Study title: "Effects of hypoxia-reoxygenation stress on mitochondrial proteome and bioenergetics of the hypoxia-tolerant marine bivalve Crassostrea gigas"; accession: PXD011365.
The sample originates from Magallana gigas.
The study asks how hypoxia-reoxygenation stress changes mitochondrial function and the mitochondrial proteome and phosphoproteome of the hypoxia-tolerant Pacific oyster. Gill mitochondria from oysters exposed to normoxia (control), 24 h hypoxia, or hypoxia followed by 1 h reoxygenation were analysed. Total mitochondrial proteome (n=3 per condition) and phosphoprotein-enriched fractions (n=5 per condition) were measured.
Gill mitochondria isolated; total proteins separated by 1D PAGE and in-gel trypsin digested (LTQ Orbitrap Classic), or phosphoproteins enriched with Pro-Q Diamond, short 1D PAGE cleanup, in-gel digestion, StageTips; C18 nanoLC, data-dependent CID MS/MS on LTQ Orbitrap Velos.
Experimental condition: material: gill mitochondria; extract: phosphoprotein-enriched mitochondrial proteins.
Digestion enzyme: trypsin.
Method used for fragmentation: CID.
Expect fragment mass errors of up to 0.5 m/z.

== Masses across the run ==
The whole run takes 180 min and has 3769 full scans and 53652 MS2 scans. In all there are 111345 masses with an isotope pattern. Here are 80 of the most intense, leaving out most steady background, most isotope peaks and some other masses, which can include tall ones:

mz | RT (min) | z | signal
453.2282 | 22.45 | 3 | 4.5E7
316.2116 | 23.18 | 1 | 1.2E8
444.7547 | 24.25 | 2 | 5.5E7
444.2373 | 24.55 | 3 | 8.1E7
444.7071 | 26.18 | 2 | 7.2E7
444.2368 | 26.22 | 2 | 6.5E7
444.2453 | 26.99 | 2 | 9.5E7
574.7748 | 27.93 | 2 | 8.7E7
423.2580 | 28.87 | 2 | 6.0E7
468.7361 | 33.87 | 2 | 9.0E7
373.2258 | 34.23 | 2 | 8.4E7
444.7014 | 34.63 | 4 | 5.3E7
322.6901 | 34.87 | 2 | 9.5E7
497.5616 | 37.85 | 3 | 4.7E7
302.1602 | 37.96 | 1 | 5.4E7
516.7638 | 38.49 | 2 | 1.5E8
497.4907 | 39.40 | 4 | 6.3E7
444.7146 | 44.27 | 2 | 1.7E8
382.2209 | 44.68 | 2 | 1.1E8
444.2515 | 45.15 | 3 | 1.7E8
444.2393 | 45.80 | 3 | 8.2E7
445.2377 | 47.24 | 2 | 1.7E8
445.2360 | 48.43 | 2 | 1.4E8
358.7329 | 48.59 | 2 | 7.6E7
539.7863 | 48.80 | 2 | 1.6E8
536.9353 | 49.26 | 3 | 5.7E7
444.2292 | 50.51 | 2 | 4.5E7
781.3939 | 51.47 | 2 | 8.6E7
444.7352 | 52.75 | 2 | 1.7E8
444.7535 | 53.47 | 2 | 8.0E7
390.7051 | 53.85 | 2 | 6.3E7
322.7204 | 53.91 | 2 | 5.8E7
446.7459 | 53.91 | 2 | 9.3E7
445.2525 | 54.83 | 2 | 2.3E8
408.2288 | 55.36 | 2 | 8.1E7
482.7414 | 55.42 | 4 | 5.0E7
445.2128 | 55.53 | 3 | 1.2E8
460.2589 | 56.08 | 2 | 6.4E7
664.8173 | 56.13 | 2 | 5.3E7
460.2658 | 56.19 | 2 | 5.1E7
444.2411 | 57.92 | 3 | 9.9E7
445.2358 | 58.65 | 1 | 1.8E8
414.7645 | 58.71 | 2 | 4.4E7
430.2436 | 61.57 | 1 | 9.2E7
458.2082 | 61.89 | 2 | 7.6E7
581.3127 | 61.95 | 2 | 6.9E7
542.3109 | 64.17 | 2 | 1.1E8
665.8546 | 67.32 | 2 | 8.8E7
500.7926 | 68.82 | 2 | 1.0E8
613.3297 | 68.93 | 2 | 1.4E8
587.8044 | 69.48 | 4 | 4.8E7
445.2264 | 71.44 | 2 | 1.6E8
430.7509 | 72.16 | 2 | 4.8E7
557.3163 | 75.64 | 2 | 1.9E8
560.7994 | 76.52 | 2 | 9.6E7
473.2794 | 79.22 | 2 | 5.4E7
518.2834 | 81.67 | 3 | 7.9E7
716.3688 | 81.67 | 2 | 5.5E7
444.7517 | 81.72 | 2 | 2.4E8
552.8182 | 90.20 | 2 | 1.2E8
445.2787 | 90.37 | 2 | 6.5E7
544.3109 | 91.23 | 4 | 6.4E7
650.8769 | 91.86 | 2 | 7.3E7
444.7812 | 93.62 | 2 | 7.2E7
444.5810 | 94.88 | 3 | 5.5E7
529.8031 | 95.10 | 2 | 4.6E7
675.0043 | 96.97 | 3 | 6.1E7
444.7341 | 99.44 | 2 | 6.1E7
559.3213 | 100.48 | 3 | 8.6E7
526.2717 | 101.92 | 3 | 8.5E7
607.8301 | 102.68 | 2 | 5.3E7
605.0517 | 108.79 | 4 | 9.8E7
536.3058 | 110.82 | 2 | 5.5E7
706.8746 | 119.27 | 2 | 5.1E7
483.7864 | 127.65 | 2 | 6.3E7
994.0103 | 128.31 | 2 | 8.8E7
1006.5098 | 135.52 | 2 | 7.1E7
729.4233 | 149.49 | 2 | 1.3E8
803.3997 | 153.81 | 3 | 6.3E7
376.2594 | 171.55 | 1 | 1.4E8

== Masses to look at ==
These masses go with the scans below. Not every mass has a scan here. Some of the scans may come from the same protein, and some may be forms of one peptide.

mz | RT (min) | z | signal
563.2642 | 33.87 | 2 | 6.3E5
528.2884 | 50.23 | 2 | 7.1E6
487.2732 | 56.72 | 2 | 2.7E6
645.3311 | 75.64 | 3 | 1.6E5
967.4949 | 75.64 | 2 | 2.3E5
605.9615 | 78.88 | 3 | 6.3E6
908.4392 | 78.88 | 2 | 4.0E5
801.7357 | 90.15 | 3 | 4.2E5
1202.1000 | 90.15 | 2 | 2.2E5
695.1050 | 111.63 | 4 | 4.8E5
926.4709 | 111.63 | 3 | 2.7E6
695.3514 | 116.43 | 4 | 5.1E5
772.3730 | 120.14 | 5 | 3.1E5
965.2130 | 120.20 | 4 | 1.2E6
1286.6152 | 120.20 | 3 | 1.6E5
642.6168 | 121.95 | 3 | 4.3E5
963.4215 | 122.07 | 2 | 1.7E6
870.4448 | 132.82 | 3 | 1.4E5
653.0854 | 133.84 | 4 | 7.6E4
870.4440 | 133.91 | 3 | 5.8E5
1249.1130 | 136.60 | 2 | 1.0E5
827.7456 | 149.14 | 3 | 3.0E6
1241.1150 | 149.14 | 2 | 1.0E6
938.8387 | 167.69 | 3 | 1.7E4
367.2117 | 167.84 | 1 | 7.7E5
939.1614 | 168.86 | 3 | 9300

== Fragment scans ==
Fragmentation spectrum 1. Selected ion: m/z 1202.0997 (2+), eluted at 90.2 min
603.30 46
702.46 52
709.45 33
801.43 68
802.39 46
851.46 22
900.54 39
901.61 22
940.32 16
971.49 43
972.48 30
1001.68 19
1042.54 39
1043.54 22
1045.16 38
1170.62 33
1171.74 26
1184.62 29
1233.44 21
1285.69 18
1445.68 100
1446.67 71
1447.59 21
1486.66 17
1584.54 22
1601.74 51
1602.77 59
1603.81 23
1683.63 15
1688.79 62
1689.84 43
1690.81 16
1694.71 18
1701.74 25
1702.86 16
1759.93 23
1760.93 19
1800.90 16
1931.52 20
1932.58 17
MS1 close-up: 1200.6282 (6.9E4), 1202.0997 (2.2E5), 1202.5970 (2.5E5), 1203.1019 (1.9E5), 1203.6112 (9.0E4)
Peak identities:
603.30,y7
702.46,y8
801.43,y9
900.54,y10
971.49,y11
1042.54,y12
1170.62,y14
1285.69,y15
1445.68,y16
1601.74,y18
1688.79,y19
1759.93,y20
1001.68,y23 2+
1045.16,y24 2+
1233.44,b14
1602.77,b19
1701.74,b20
1800.90,b21
940.32,b12-H2O
1486.66,b18-NH3
1683.63,b20-H2O
901.61,y10 13C
972.48,y11 13C
1043.54,y12 13C
1171.74,y14 13C
1446.67,y16 13C
1603.81,b19 13C
1689.84,y19 13C
1702.86,b20 13C
1760.93,y20 13C
Best match: GGTVSAGNASGVC[Carbamidomethyl]DGAAAVVVASGAAVK
Est. probability: 0.99
Protein: 3-ketoacyl-CoA thiolase, mitochondrial (A0A8W8N8B2, Magallana gigas)

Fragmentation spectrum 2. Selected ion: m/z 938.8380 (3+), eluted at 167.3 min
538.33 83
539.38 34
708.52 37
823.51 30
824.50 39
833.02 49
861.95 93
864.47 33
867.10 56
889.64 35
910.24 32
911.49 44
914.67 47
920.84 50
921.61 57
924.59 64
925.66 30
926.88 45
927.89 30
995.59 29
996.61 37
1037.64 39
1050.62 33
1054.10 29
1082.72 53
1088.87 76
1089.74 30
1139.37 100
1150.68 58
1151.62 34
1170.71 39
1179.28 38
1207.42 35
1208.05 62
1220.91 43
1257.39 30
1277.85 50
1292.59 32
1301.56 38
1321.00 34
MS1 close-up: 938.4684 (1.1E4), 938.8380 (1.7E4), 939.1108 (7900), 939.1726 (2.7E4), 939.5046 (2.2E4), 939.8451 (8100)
Peak identities:
538.33,y4
708.52,y6
823.51,y7
924.59,y8
995.59,y9
833.02,y16 2+
889.64,y17 2+
1301.56,y25 2+
1037.64,b10
1150.68,b11
867.10,b17 2+
996.61,b20 2+
1054.10,b21 2+
1139.37,b23 2+
1220.91,b24 2+
1321.00,b26 2+
1082.72,y10 or b22 2+
925.66,y8 13C
1151.62,b11 13C
Best match: VNPEVVNSVVIGNVIQASATDGIYISR
Est. probability: 0.90
Protein: 3-ketoacyl-CoA thiolase, mitochondrial (A0A8W8N8B2, Magallana gigas)

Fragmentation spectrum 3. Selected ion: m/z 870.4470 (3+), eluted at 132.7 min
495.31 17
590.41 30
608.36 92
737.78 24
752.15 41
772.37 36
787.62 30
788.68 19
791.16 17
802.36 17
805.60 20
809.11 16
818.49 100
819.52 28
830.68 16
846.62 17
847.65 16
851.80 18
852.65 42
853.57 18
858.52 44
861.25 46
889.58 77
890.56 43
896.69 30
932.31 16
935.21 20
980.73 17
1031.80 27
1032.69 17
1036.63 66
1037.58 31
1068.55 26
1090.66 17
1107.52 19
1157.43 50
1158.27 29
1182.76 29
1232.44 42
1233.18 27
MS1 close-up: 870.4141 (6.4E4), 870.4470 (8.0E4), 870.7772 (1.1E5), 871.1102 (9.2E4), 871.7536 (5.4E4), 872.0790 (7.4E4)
Peak identities:
818.49,y7
889.58,y8
1036.63,y9
1107.52,y10
752.15,b13 2+
787.62,b14 2+
861.25,b15 2+
896.69,b16 2+
1182.76,b21 2+
1232.44,b22 2+
830.68,y15-H2O 2+
802.36,b7-NH3
1090.66,b19 2+ or y10-NH3
819.52,y7 13C
890.56,y8 13C
1037.58,y9 13C
Best match: KSIEDMDIVEVNEAFAPQYLAVK
Est. probability: 0.90
Protein: 3-ketoacyl-CoA thiolase, mitochondrial (A0A8W8N8B2, Magallana gigas)

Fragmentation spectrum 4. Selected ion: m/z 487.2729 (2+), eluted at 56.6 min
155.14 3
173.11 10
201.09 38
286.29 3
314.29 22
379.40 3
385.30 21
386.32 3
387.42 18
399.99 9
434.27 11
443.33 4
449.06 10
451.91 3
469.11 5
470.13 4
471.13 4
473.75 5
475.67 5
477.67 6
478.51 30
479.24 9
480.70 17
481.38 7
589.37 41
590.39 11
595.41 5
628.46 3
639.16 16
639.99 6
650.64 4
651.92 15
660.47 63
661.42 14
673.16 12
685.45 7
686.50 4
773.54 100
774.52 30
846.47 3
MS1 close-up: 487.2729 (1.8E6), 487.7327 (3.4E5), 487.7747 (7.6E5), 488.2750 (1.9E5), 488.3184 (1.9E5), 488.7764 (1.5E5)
Peak identities:
379.40,y3
589.37,y5
660.47,y6
773.54,y7
387.42,y7 2+
451.91,y8 2+
201.09,b2
314.29,b3
385.30,b4
595.41,b6
173.11,a2
286.29,a3
478.51,parent-H2O 2+
386.32,b4 13C
590.39,y5 13C
661.42,y6 13C
774.52,y7 13C
Best match: AEIAPITMK
Est. probability: 0.99
Protein: 3-ketoacyl-CoA thiolase, mitochondrial (A0A8W8N8B2, Magallana gigas)

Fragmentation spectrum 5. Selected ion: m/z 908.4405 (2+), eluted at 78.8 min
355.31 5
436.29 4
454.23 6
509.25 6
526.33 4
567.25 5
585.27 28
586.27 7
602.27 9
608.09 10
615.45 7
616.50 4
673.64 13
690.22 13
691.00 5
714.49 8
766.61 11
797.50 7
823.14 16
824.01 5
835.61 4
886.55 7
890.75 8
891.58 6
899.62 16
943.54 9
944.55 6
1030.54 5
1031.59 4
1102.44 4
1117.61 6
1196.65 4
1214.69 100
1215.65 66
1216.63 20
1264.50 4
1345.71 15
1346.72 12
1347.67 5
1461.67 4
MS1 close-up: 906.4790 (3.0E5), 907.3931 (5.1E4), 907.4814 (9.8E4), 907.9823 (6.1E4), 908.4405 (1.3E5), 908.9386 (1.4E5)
Peak identities:
355.31,y3
615.45,y5
714.49,y6
886.55,y8
943.54,y9
1030.54,y10
1117.61,y11
1214.69,y12
608.09,y12 2+
1345.71,y13
673.64,y13 2+
766.61,y15 2+
823.14,y16 2+
602.27,b6
1102.44,b12
1461.67,b15
835.61,b17 2+
1196.65,y12-H2O
454.23,b5-NH3
585.27,b6-NH3
899.62,parent-H2O 2+
586.27,b6-NH3 13C
944.55,y9 13C
1031.59,y10 13C
1215.65,y12 13C
1346.72,y13 13C
Best match: GNLGEMPSSGGDVFIHAK
Est. probability: 0.99
Protein: Uncharacterized protein yfeX (CGI_10018053, K1RBF6, Magallana gigas)

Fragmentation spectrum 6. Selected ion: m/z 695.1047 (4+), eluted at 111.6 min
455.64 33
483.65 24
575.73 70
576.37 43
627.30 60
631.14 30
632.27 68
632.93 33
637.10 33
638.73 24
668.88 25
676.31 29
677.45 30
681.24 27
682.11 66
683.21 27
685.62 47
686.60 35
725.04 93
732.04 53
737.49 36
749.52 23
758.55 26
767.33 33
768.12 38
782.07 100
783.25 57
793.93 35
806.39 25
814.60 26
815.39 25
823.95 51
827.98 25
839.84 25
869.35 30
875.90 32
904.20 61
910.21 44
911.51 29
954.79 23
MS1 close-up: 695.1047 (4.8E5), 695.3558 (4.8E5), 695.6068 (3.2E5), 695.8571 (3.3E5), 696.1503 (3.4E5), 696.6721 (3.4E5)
Peak identities:
725.04,y16 2+
782.07,y17 2+
954.79,y20 2+
637.10,y20 3+
869.35,b8
814.60,b16 2+
483.65,y16 3+ or y10 2+
Best match: ELGLNNDITNMNGGAIALGHPLAASGTR
Est. probability: 0.90
Protein: 3-ketoacyl-CoA thiolase, mitochondrial (A0A8W8N8B2, Magallana gigas)

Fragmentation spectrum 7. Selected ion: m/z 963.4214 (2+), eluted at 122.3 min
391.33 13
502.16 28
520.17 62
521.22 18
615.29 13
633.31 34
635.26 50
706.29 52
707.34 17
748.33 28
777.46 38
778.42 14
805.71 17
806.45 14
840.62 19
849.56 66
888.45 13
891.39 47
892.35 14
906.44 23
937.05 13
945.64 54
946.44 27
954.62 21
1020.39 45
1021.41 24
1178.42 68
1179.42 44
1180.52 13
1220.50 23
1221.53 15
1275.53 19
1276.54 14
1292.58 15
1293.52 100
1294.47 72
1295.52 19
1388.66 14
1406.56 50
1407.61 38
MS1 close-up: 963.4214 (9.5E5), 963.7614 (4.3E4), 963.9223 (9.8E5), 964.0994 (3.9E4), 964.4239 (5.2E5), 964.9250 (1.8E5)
Peak identities:
391.33,y3
520.17,y4
635.26,y5
706.29,y6
891.39,y8
1020.39,y9
1178.42,y11
1293.52,y12
1406.56,y13
805.71,y15 2+
849.56,y16 2+
633.31,b6
748.33,b7
906.44,b9
1220.50,b12
1275.53,y12-H2O
615.29,b6-H2O
888.45,b9-H2O
502.16,b5-H2O or y4-H2O
777.46,y7 or y14 2+
1388.66,b14-H2O or y13-H2O
954.62,parent-H2O 2+
521.22,y4 13C
707.34,y6 13C
892.35,y8 13C
1021.41,y9 13C
1179.42,y11 13C
1221.53,b12 13C
1276.54,y12-H2O 13C
1294.47,y12 13C
1407.61,y13 13C
Best match: DLSGFIDGTENAADEESR
Est. probability: 0.99
Protein: Uncharacterized protein yfeX (CGI_10018053, K1RBF6, Magallana gigas)

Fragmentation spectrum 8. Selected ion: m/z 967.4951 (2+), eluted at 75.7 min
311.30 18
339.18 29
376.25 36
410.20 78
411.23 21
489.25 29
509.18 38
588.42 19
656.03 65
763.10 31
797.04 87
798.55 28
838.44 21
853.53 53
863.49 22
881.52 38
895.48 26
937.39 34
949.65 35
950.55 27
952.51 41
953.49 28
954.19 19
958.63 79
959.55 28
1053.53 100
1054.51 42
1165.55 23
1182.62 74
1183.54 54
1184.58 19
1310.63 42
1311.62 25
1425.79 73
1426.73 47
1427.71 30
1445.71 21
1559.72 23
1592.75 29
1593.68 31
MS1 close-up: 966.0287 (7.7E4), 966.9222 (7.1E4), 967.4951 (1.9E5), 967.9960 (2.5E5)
Peak identities:
376.25,y3
489.25,y4
588.42,y5
838.44,y7
895.48,y8
952.51,y9
1053.53,y10
1182.62,y11
1310.63,y12
656.03,y12 2+
1425.79,y13
763.10,y14 2+
798.55,y15 2+
339.18,b3
410.20,b4
509.18,b5
881.52,b8
1445.71,b14
863.49,b8-H2O
311.30,a3
1165.55,b12-H2O or y11-NH3
958.63,parent-H2O 2+
411.23,b4 13C
953.49,y9 13C
1054.51,y10 13C
1311.62,y12 13C
1426.73,y13 13C
Best match: [Gln->pyro-Glu]-QNIAVDKETGGSYVITQK
Est. probability: 0.99
Protein: Uncharacterized protein yfeX (CGI_10018053, K1RBF6, Magallana gigas)

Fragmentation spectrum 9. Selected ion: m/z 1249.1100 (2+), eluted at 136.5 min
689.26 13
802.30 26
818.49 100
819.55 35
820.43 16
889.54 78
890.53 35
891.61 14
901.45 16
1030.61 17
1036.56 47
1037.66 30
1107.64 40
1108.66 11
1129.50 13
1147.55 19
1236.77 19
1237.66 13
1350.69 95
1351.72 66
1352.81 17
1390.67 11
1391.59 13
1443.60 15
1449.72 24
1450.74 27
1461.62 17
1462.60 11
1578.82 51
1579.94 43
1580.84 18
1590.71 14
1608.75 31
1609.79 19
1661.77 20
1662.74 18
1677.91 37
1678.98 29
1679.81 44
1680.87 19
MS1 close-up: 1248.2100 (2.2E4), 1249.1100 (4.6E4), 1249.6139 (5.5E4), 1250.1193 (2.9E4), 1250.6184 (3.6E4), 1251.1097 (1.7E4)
Relative to scan 3, the neutral mass is about 112.11 Da lighter. Shared peaks include that scan's y7, y8, y9 and y10.
Peak identities:
818.49,y7
889.54,y8
1036.56,y9
1107.64,y10
1236.77,y11
1350.69,y12
1449.72,y13
1578.82,y14
1677.91,y15
1147.55,b10
1390.67,b12
1461.62,b13
1608.75,b14
1679.81,b15
689.26,b6-H2O
802.30,b7-H2O
901.45,b8-H2O
1030.61,b9-H2O
1129.50,b10-H2O
1443.60,b13-H2O
1590.71,b14-H2O
1661.77,b15-H2O
819.55,y7 13C
890.53,y8 13C
1037.66,y9 13C
1108.66,y10 13C
1237.66,y11 13C
1351.72,y12 13C
1450.74,y13 13C
1462.60,b13 13C
1579.94,y14 13C
1609.79,b14 13C
1678.98,y15 13C
1680.87,b15 13C
Best match: SIEDM[Oxidation]DIVEVNEAFAPQYLAVK
Est. probability: 0.90
Protein: 3-ketoacyl-CoA thiolase, mitochondrial (A0A8W8N8B2, Magallana gigas)

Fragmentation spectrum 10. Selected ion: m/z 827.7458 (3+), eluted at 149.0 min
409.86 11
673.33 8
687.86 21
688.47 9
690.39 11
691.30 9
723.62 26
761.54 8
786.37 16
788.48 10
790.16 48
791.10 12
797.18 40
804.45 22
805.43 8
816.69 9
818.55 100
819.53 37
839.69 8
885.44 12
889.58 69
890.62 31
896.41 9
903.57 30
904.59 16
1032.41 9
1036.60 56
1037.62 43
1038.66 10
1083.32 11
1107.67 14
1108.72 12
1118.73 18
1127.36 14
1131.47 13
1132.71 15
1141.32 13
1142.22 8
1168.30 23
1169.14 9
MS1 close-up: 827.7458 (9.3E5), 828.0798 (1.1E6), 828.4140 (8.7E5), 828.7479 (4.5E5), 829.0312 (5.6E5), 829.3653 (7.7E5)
Relative to scan 9, the neutral mass is about 15.99 Da lighter. The peaks in common include scan 9's y7, y8, y9 and y10. Moved by the same mass: scan 9's b10 to 1131.47.
Peak identities:
818.55,y7
409.86,y7 2+
889.58,y8
1036.60,y9
1107.67,y10
790.16,y14 2+
839.69,y15 2+
896.41,y16 2+
1141.32,y20 2+
804.45,b7
903.57,b8
1032.41,b9
1131.47,b10
687.86,b12 2+
723.62,b13 2+
797.18,b14 2+
1083.32,b19 2+
1118.73,b20 2+
1168.30,b21 2+
673.33,b6-H2O
786.37,b7-H2O
885.44,b8-H2O
805.43,b7 13C
819.53,y7 13C
890.62,y8 13C
904.59,b8 13C
1037.62,y9 13C
1108.72,y10 13C
Best match: SIEDMDIVEVNEAFAPQYLAVK
Est. probability: 0.90
Protein: 3-ketoacyl-CoA thiolase, mitochondrial (A0A8W8N8B2, Magallana gigas)

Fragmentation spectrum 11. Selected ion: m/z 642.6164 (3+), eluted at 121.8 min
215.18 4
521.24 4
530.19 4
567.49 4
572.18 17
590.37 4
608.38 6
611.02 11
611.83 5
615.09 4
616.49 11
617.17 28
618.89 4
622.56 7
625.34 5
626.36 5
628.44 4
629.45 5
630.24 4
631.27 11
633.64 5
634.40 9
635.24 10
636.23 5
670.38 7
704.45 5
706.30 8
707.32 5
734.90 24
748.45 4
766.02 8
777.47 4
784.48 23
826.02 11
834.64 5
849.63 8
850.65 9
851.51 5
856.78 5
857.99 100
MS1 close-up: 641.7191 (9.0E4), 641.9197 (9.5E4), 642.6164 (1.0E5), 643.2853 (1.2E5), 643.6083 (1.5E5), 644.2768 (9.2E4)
Same neutral mass as scan 7, in a different charge state and at about the same time. Shared peaks include that scan's b7, y5, y6 and y16 2+.
Peak identities:
635.24,y5
706.30,y6
849.63,y16 2+
748.45,b7
611.02,b12 2+
617.17,y5-H2O
636.23,y5 13C
Best match: DLSGFIDGTENAADEESR
Est. probability: 0.90
Protein: Uncharacterized protein yfeX (CGI_10018053, K1RBF6, Magallana gigas)

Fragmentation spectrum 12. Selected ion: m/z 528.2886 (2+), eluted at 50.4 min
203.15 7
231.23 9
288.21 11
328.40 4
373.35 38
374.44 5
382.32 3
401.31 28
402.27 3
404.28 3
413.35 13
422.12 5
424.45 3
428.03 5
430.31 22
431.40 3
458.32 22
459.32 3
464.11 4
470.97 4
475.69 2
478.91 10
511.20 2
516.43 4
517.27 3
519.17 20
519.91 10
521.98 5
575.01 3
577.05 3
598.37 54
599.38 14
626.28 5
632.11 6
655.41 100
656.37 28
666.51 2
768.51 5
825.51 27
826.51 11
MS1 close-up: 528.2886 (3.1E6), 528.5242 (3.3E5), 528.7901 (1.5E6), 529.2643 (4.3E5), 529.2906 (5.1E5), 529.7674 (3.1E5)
Peak identities:
430.31,y4
598.37,y6
655.41,y7
328.40,y7 2+
768.51,y8
825.51,y9
478.91,y10 2+
231.23,b2
288.21,b3
401.31,b4
458.32,b5
626.28,b7
203.15,a2
373.35,a4
413.35,y9 2+ or y4-NH3
519.17,parent-H2O 2+
402.27,b4 13C
431.40,y4 13C
459.32,b5 13C
599.38,y6 13C
656.37,y7 13C
826.51,y9 13C
Best match: VMGIGPAPASR
Est. probability: 0.99
Protein: 3-ketoacyl-CoA thiolase, mitochondrial (A0A8W8N8B2, Magallana gigas)

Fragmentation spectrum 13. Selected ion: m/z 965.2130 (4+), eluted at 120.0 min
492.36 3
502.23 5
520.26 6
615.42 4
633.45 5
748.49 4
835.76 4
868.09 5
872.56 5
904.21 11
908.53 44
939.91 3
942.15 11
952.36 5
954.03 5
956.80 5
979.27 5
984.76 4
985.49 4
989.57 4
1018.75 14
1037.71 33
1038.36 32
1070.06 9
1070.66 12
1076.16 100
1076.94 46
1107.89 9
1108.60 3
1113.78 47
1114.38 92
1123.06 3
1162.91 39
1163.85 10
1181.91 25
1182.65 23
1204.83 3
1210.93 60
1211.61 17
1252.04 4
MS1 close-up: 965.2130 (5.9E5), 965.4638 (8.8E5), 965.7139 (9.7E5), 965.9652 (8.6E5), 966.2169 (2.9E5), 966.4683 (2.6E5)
Peak identities:
952.36,y9
1182.65,y11
904.21,y25 3+
942.15,y26 3+
1037.71,y29 3+
1113.78,y31 3+
1181.91,y33 3+
1210.93,y34 3+
520.26,b5
633.45,b6
748.49,b7
1070.06,y30-H2O 3+
502.23,b5-H2O
615.42,b6-H2O
1123.06,b21-H2O 2+
492.36,a5
1018.75,b19 2+ or y28 3+
Best match: DLSGFIDGTENAADEESRQNIAVDKETGGSYVITQK
Est. probability: 0.90
Protein: Uncharacterized protein yfeX (CGI_10018053, K1RBF6, Magallana gigas)

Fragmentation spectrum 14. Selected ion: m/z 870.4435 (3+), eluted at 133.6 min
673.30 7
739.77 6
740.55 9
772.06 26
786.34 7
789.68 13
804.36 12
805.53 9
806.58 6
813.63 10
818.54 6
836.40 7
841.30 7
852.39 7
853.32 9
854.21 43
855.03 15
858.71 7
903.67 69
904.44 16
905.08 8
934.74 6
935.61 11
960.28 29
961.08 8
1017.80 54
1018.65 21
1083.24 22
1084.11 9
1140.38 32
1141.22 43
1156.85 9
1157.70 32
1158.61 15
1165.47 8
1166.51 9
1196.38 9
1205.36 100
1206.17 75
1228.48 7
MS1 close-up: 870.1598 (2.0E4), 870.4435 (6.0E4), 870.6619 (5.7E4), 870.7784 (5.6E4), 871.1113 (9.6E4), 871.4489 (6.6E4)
Compared with scan 10, the neutral mass is about 128.09 Da heavier. Shared peaks include scan 10's b7. Moved by the same mass, divided by the ion's charge: that scan's y14 2+ to 854.21 (y15 2+ here), y16 2+ to 960.28 (y17 2+ here), y20 2+ to 1205.36 (y21 2+ here).
Peak identities:
789.68,y14 2+
854.21,y15 2+
960.28,y17 2+
1205.36,y21 2+
804.36,b7
1196.38,y21-H2O 2+
786.34,b7-H2O
903.67,y16 2+ or b8
1017.80,y9 or y18 2+
1083.24,y19 2+ or b19 2+
Best match: SIEDMDIVEVNEAFAPQYLAVKK
Est. probability: 0.90
Protein: 3-ketoacyl-CoA thiolase, mitochondrial (A0A8W8N8B2, Magallana gigas)

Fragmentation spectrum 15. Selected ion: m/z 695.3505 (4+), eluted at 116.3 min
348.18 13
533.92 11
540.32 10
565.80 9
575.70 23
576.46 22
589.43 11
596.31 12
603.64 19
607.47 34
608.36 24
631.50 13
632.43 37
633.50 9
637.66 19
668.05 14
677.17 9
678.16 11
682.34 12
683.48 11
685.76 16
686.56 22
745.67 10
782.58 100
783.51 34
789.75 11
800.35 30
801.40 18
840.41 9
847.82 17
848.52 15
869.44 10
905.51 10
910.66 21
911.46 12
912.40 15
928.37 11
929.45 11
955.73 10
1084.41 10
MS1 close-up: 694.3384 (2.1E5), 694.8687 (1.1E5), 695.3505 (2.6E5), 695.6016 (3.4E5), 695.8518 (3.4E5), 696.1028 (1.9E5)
Peak identities:
540.32,y11 2+
632.43,y13 2+
668.05,y14 2+
782.58,y17 2+
847.82,y18 2+
565.80,y18 3+
955.73,y20 2+
637.66,y20 3+
869.44,b8
1084.41,b10
Best match: ELGLNNDITNMN[Deamidated]GGAIALGHPLAASGTR
Est. probability: 0.80
Competing matches: something unlisted (prob. 0.20)
Protein: 3-ketoacyl-CoA thiolase, mitochondrial (A0A8W8N8B2, Magallana gigas), if the peptide is right

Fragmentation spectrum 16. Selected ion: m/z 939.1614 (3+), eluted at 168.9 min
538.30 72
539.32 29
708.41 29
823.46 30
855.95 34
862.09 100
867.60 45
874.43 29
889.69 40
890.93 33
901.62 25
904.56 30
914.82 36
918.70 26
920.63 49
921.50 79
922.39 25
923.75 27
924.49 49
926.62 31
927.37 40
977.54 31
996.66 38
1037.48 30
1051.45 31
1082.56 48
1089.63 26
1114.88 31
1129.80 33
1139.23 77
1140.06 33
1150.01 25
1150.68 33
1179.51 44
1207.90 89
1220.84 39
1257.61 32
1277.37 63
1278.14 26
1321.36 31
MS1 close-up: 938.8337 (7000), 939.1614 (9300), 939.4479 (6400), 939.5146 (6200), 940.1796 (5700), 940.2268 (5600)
Peak identities:
538.30,y4
708.41,y6
823.46,y7
924.49,y8
1082.56,y10
1089.63,y21 2+
1139.23,y22 2+
1037.48,b10
1150.68,b11
867.60,b17 2+
1321.36,b26 2+
921.50,b9-NH3
922.39,b9-NH3 13C
Best match: VNPEVVNSVVIGN[Deamidated]VIQASATDGIYISR
Est. probability: 0.50
Competing matches: VNPEVVNSVVIGNVIQ[Deamidated]ASATDGIYISR (prob. 0.30); something unlisted (prob. 0.20)
Same sequence; the site is what is uncertain.
Protein: 3-ketoacyl-CoA thiolase, mitochondrial (A0A8W8N8B2, Magallana gigas), if the peptide is right

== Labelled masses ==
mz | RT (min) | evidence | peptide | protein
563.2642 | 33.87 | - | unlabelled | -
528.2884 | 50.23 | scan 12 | VMGIGPAPASR | 3-ketoacyl-CoA thiolase, mitochondrial (A0A8W8N8B2)
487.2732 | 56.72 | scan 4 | AEIAPITMK | 3-ketoacyl-CoA thiolase, mitochondrial (A0A8W8N8B2)
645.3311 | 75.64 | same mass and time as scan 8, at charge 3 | [Gln->pyro-Glu]-QNIAVDKETGGSYVITQK | Uncharacterized protein yfeX (K1RBF6)
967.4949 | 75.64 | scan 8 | [Gln->pyro-Glu]-QNIAVDKETGGSYVITQK | Uncharacterized protein yfeX (K1RBF6)
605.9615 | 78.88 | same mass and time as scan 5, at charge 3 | GNLGEMPSSGGDVFIHAK | Uncharacterized protein yfeX (K1RBF6)
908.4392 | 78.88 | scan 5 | GNLGEMPSSGGDVFIHAK | Uncharacterized protein yfeX (K1RBF6)
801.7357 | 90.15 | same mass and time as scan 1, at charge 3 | GGTVSAGNASGVC[Carbamidomethyl]DGAAAVVVASGAAVK | 3-ketoacyl-CoA thiolase, mitochondrial (A0A8W8N8B2)
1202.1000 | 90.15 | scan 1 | GGTVSAGNASGVC[Carbamidomethyl]DGAAAVVVASGAAVK | 3-ketoacyl-CoA thiolase, mitochondrial (A0A8W8N8B2)
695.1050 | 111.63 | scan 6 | ELGLNNDITNMNGGAIALGHPLAASGTR | 3-ketoacyl-CoA thiolase, mitochondrial (A0A8W8N8B2)
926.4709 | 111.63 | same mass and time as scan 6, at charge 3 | ELGLNNDITNMNGGAIALGHPLAASGTR | 3-ketoacyl-CoA thiolase, mitochondrial (A0A8W8N8B2)
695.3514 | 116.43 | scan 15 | ELGLNNDITNMN[Deamidated]GGAIALGHPLAASGTR (uncertain) | 3-ketoacyl-CoA thiolase, mitochondrial (A0A8W8N8B2), if the peptide is right
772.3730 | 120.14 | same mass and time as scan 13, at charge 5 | DLSGFIDGTENAADEESRQNIAVDKETGGSYVITQK | Uncharacterized protein yfeX (K1RBF6)
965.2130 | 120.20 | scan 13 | DLSGFIDGTENAADEESRQNIAVDKETGGSYVITQK | Uncharacterized protein yfeX (K1RBF6)
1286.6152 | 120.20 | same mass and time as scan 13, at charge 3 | DLSGFIDGTENAADEESRQNIAVDKETGGSYVITQK | Uncharacterized protein yfeX (K1RBF6)
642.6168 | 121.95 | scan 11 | DLSGFIDGTENAADEESR | Uncharacterized protein yfeX (K1RBF6)
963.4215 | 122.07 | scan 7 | DLSGFIDGTENAADEESR | Uncharacterized protein yfeX (K1RBF6)
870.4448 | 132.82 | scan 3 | KSIEDMDIVEVNEAFAPQYLAVK | 3-ketoacyl-CoA thiolase, mitochondrial (A0A8W8N8B2)
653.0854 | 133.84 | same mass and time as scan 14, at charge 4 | SIEDMDIVEVNEAFAPQYLAVKK | 3-ketoacyl-CoA thiolase, mitochondrial (A0A8W8N8B2)
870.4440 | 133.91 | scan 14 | SIEDMDIVEVNEAFAPQYLAVKK | 3-ketoacyl-CoA thiolase, mitochondrial (A0A8W8N8B2)
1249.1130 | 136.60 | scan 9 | SIEDM[Oxidation]DIVEVNEAFAPQYLAVK | 3-ketoacyl-CoA thiolase, mitochondrial (A0A8W8N8B2)
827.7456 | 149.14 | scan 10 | SIEDMDIVEVNEAFAPQYLAVK | 3-ketoacyl-CoA thiolase, mitochondrial (A0A8W8N8B2)
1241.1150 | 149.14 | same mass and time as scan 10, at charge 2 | SIEDMDIVEVNEAFAPQYLAVK | 3-ketoacyl-CoA thiolase, mitochondrial (A0A8W8N8B2)
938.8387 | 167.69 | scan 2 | VNPEVVNSVVIGNVIQASATDGIYISR | 3-ketoacyl-CoA thiolase, mitochondrial (A0A8W8N8B2)
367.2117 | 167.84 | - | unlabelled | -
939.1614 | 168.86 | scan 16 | VNPEVVNSVVIGN[Deamidated]VIQASATDGIYISR (only a guess) | 3-ketoacyl-CoA thiolase, mitochondrial (A0A8W8N8B2), if the peptide is right

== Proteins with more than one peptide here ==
- Scans 1, 2, 3, 4, 6, 9, 10, 12 and 14: 8 peptides of 3-ketoacyl-CoA thiolase, mitochondrial (A0A8W8N8B2, Magallana gigas). These scans cover residues 49-75, 205-213, 246-273, 295-305 and 313-364 of its 400 residues. Scans 15 and 16 may belong here too.
- Scans 5, 7, 8, 11 and 13: 4 peptides of Uncharacterized protein yfeX (CGI_10018053, K1RBF6, Magallana gigas). These scans cover residues 104-121 and 160-195 of its 354 residues.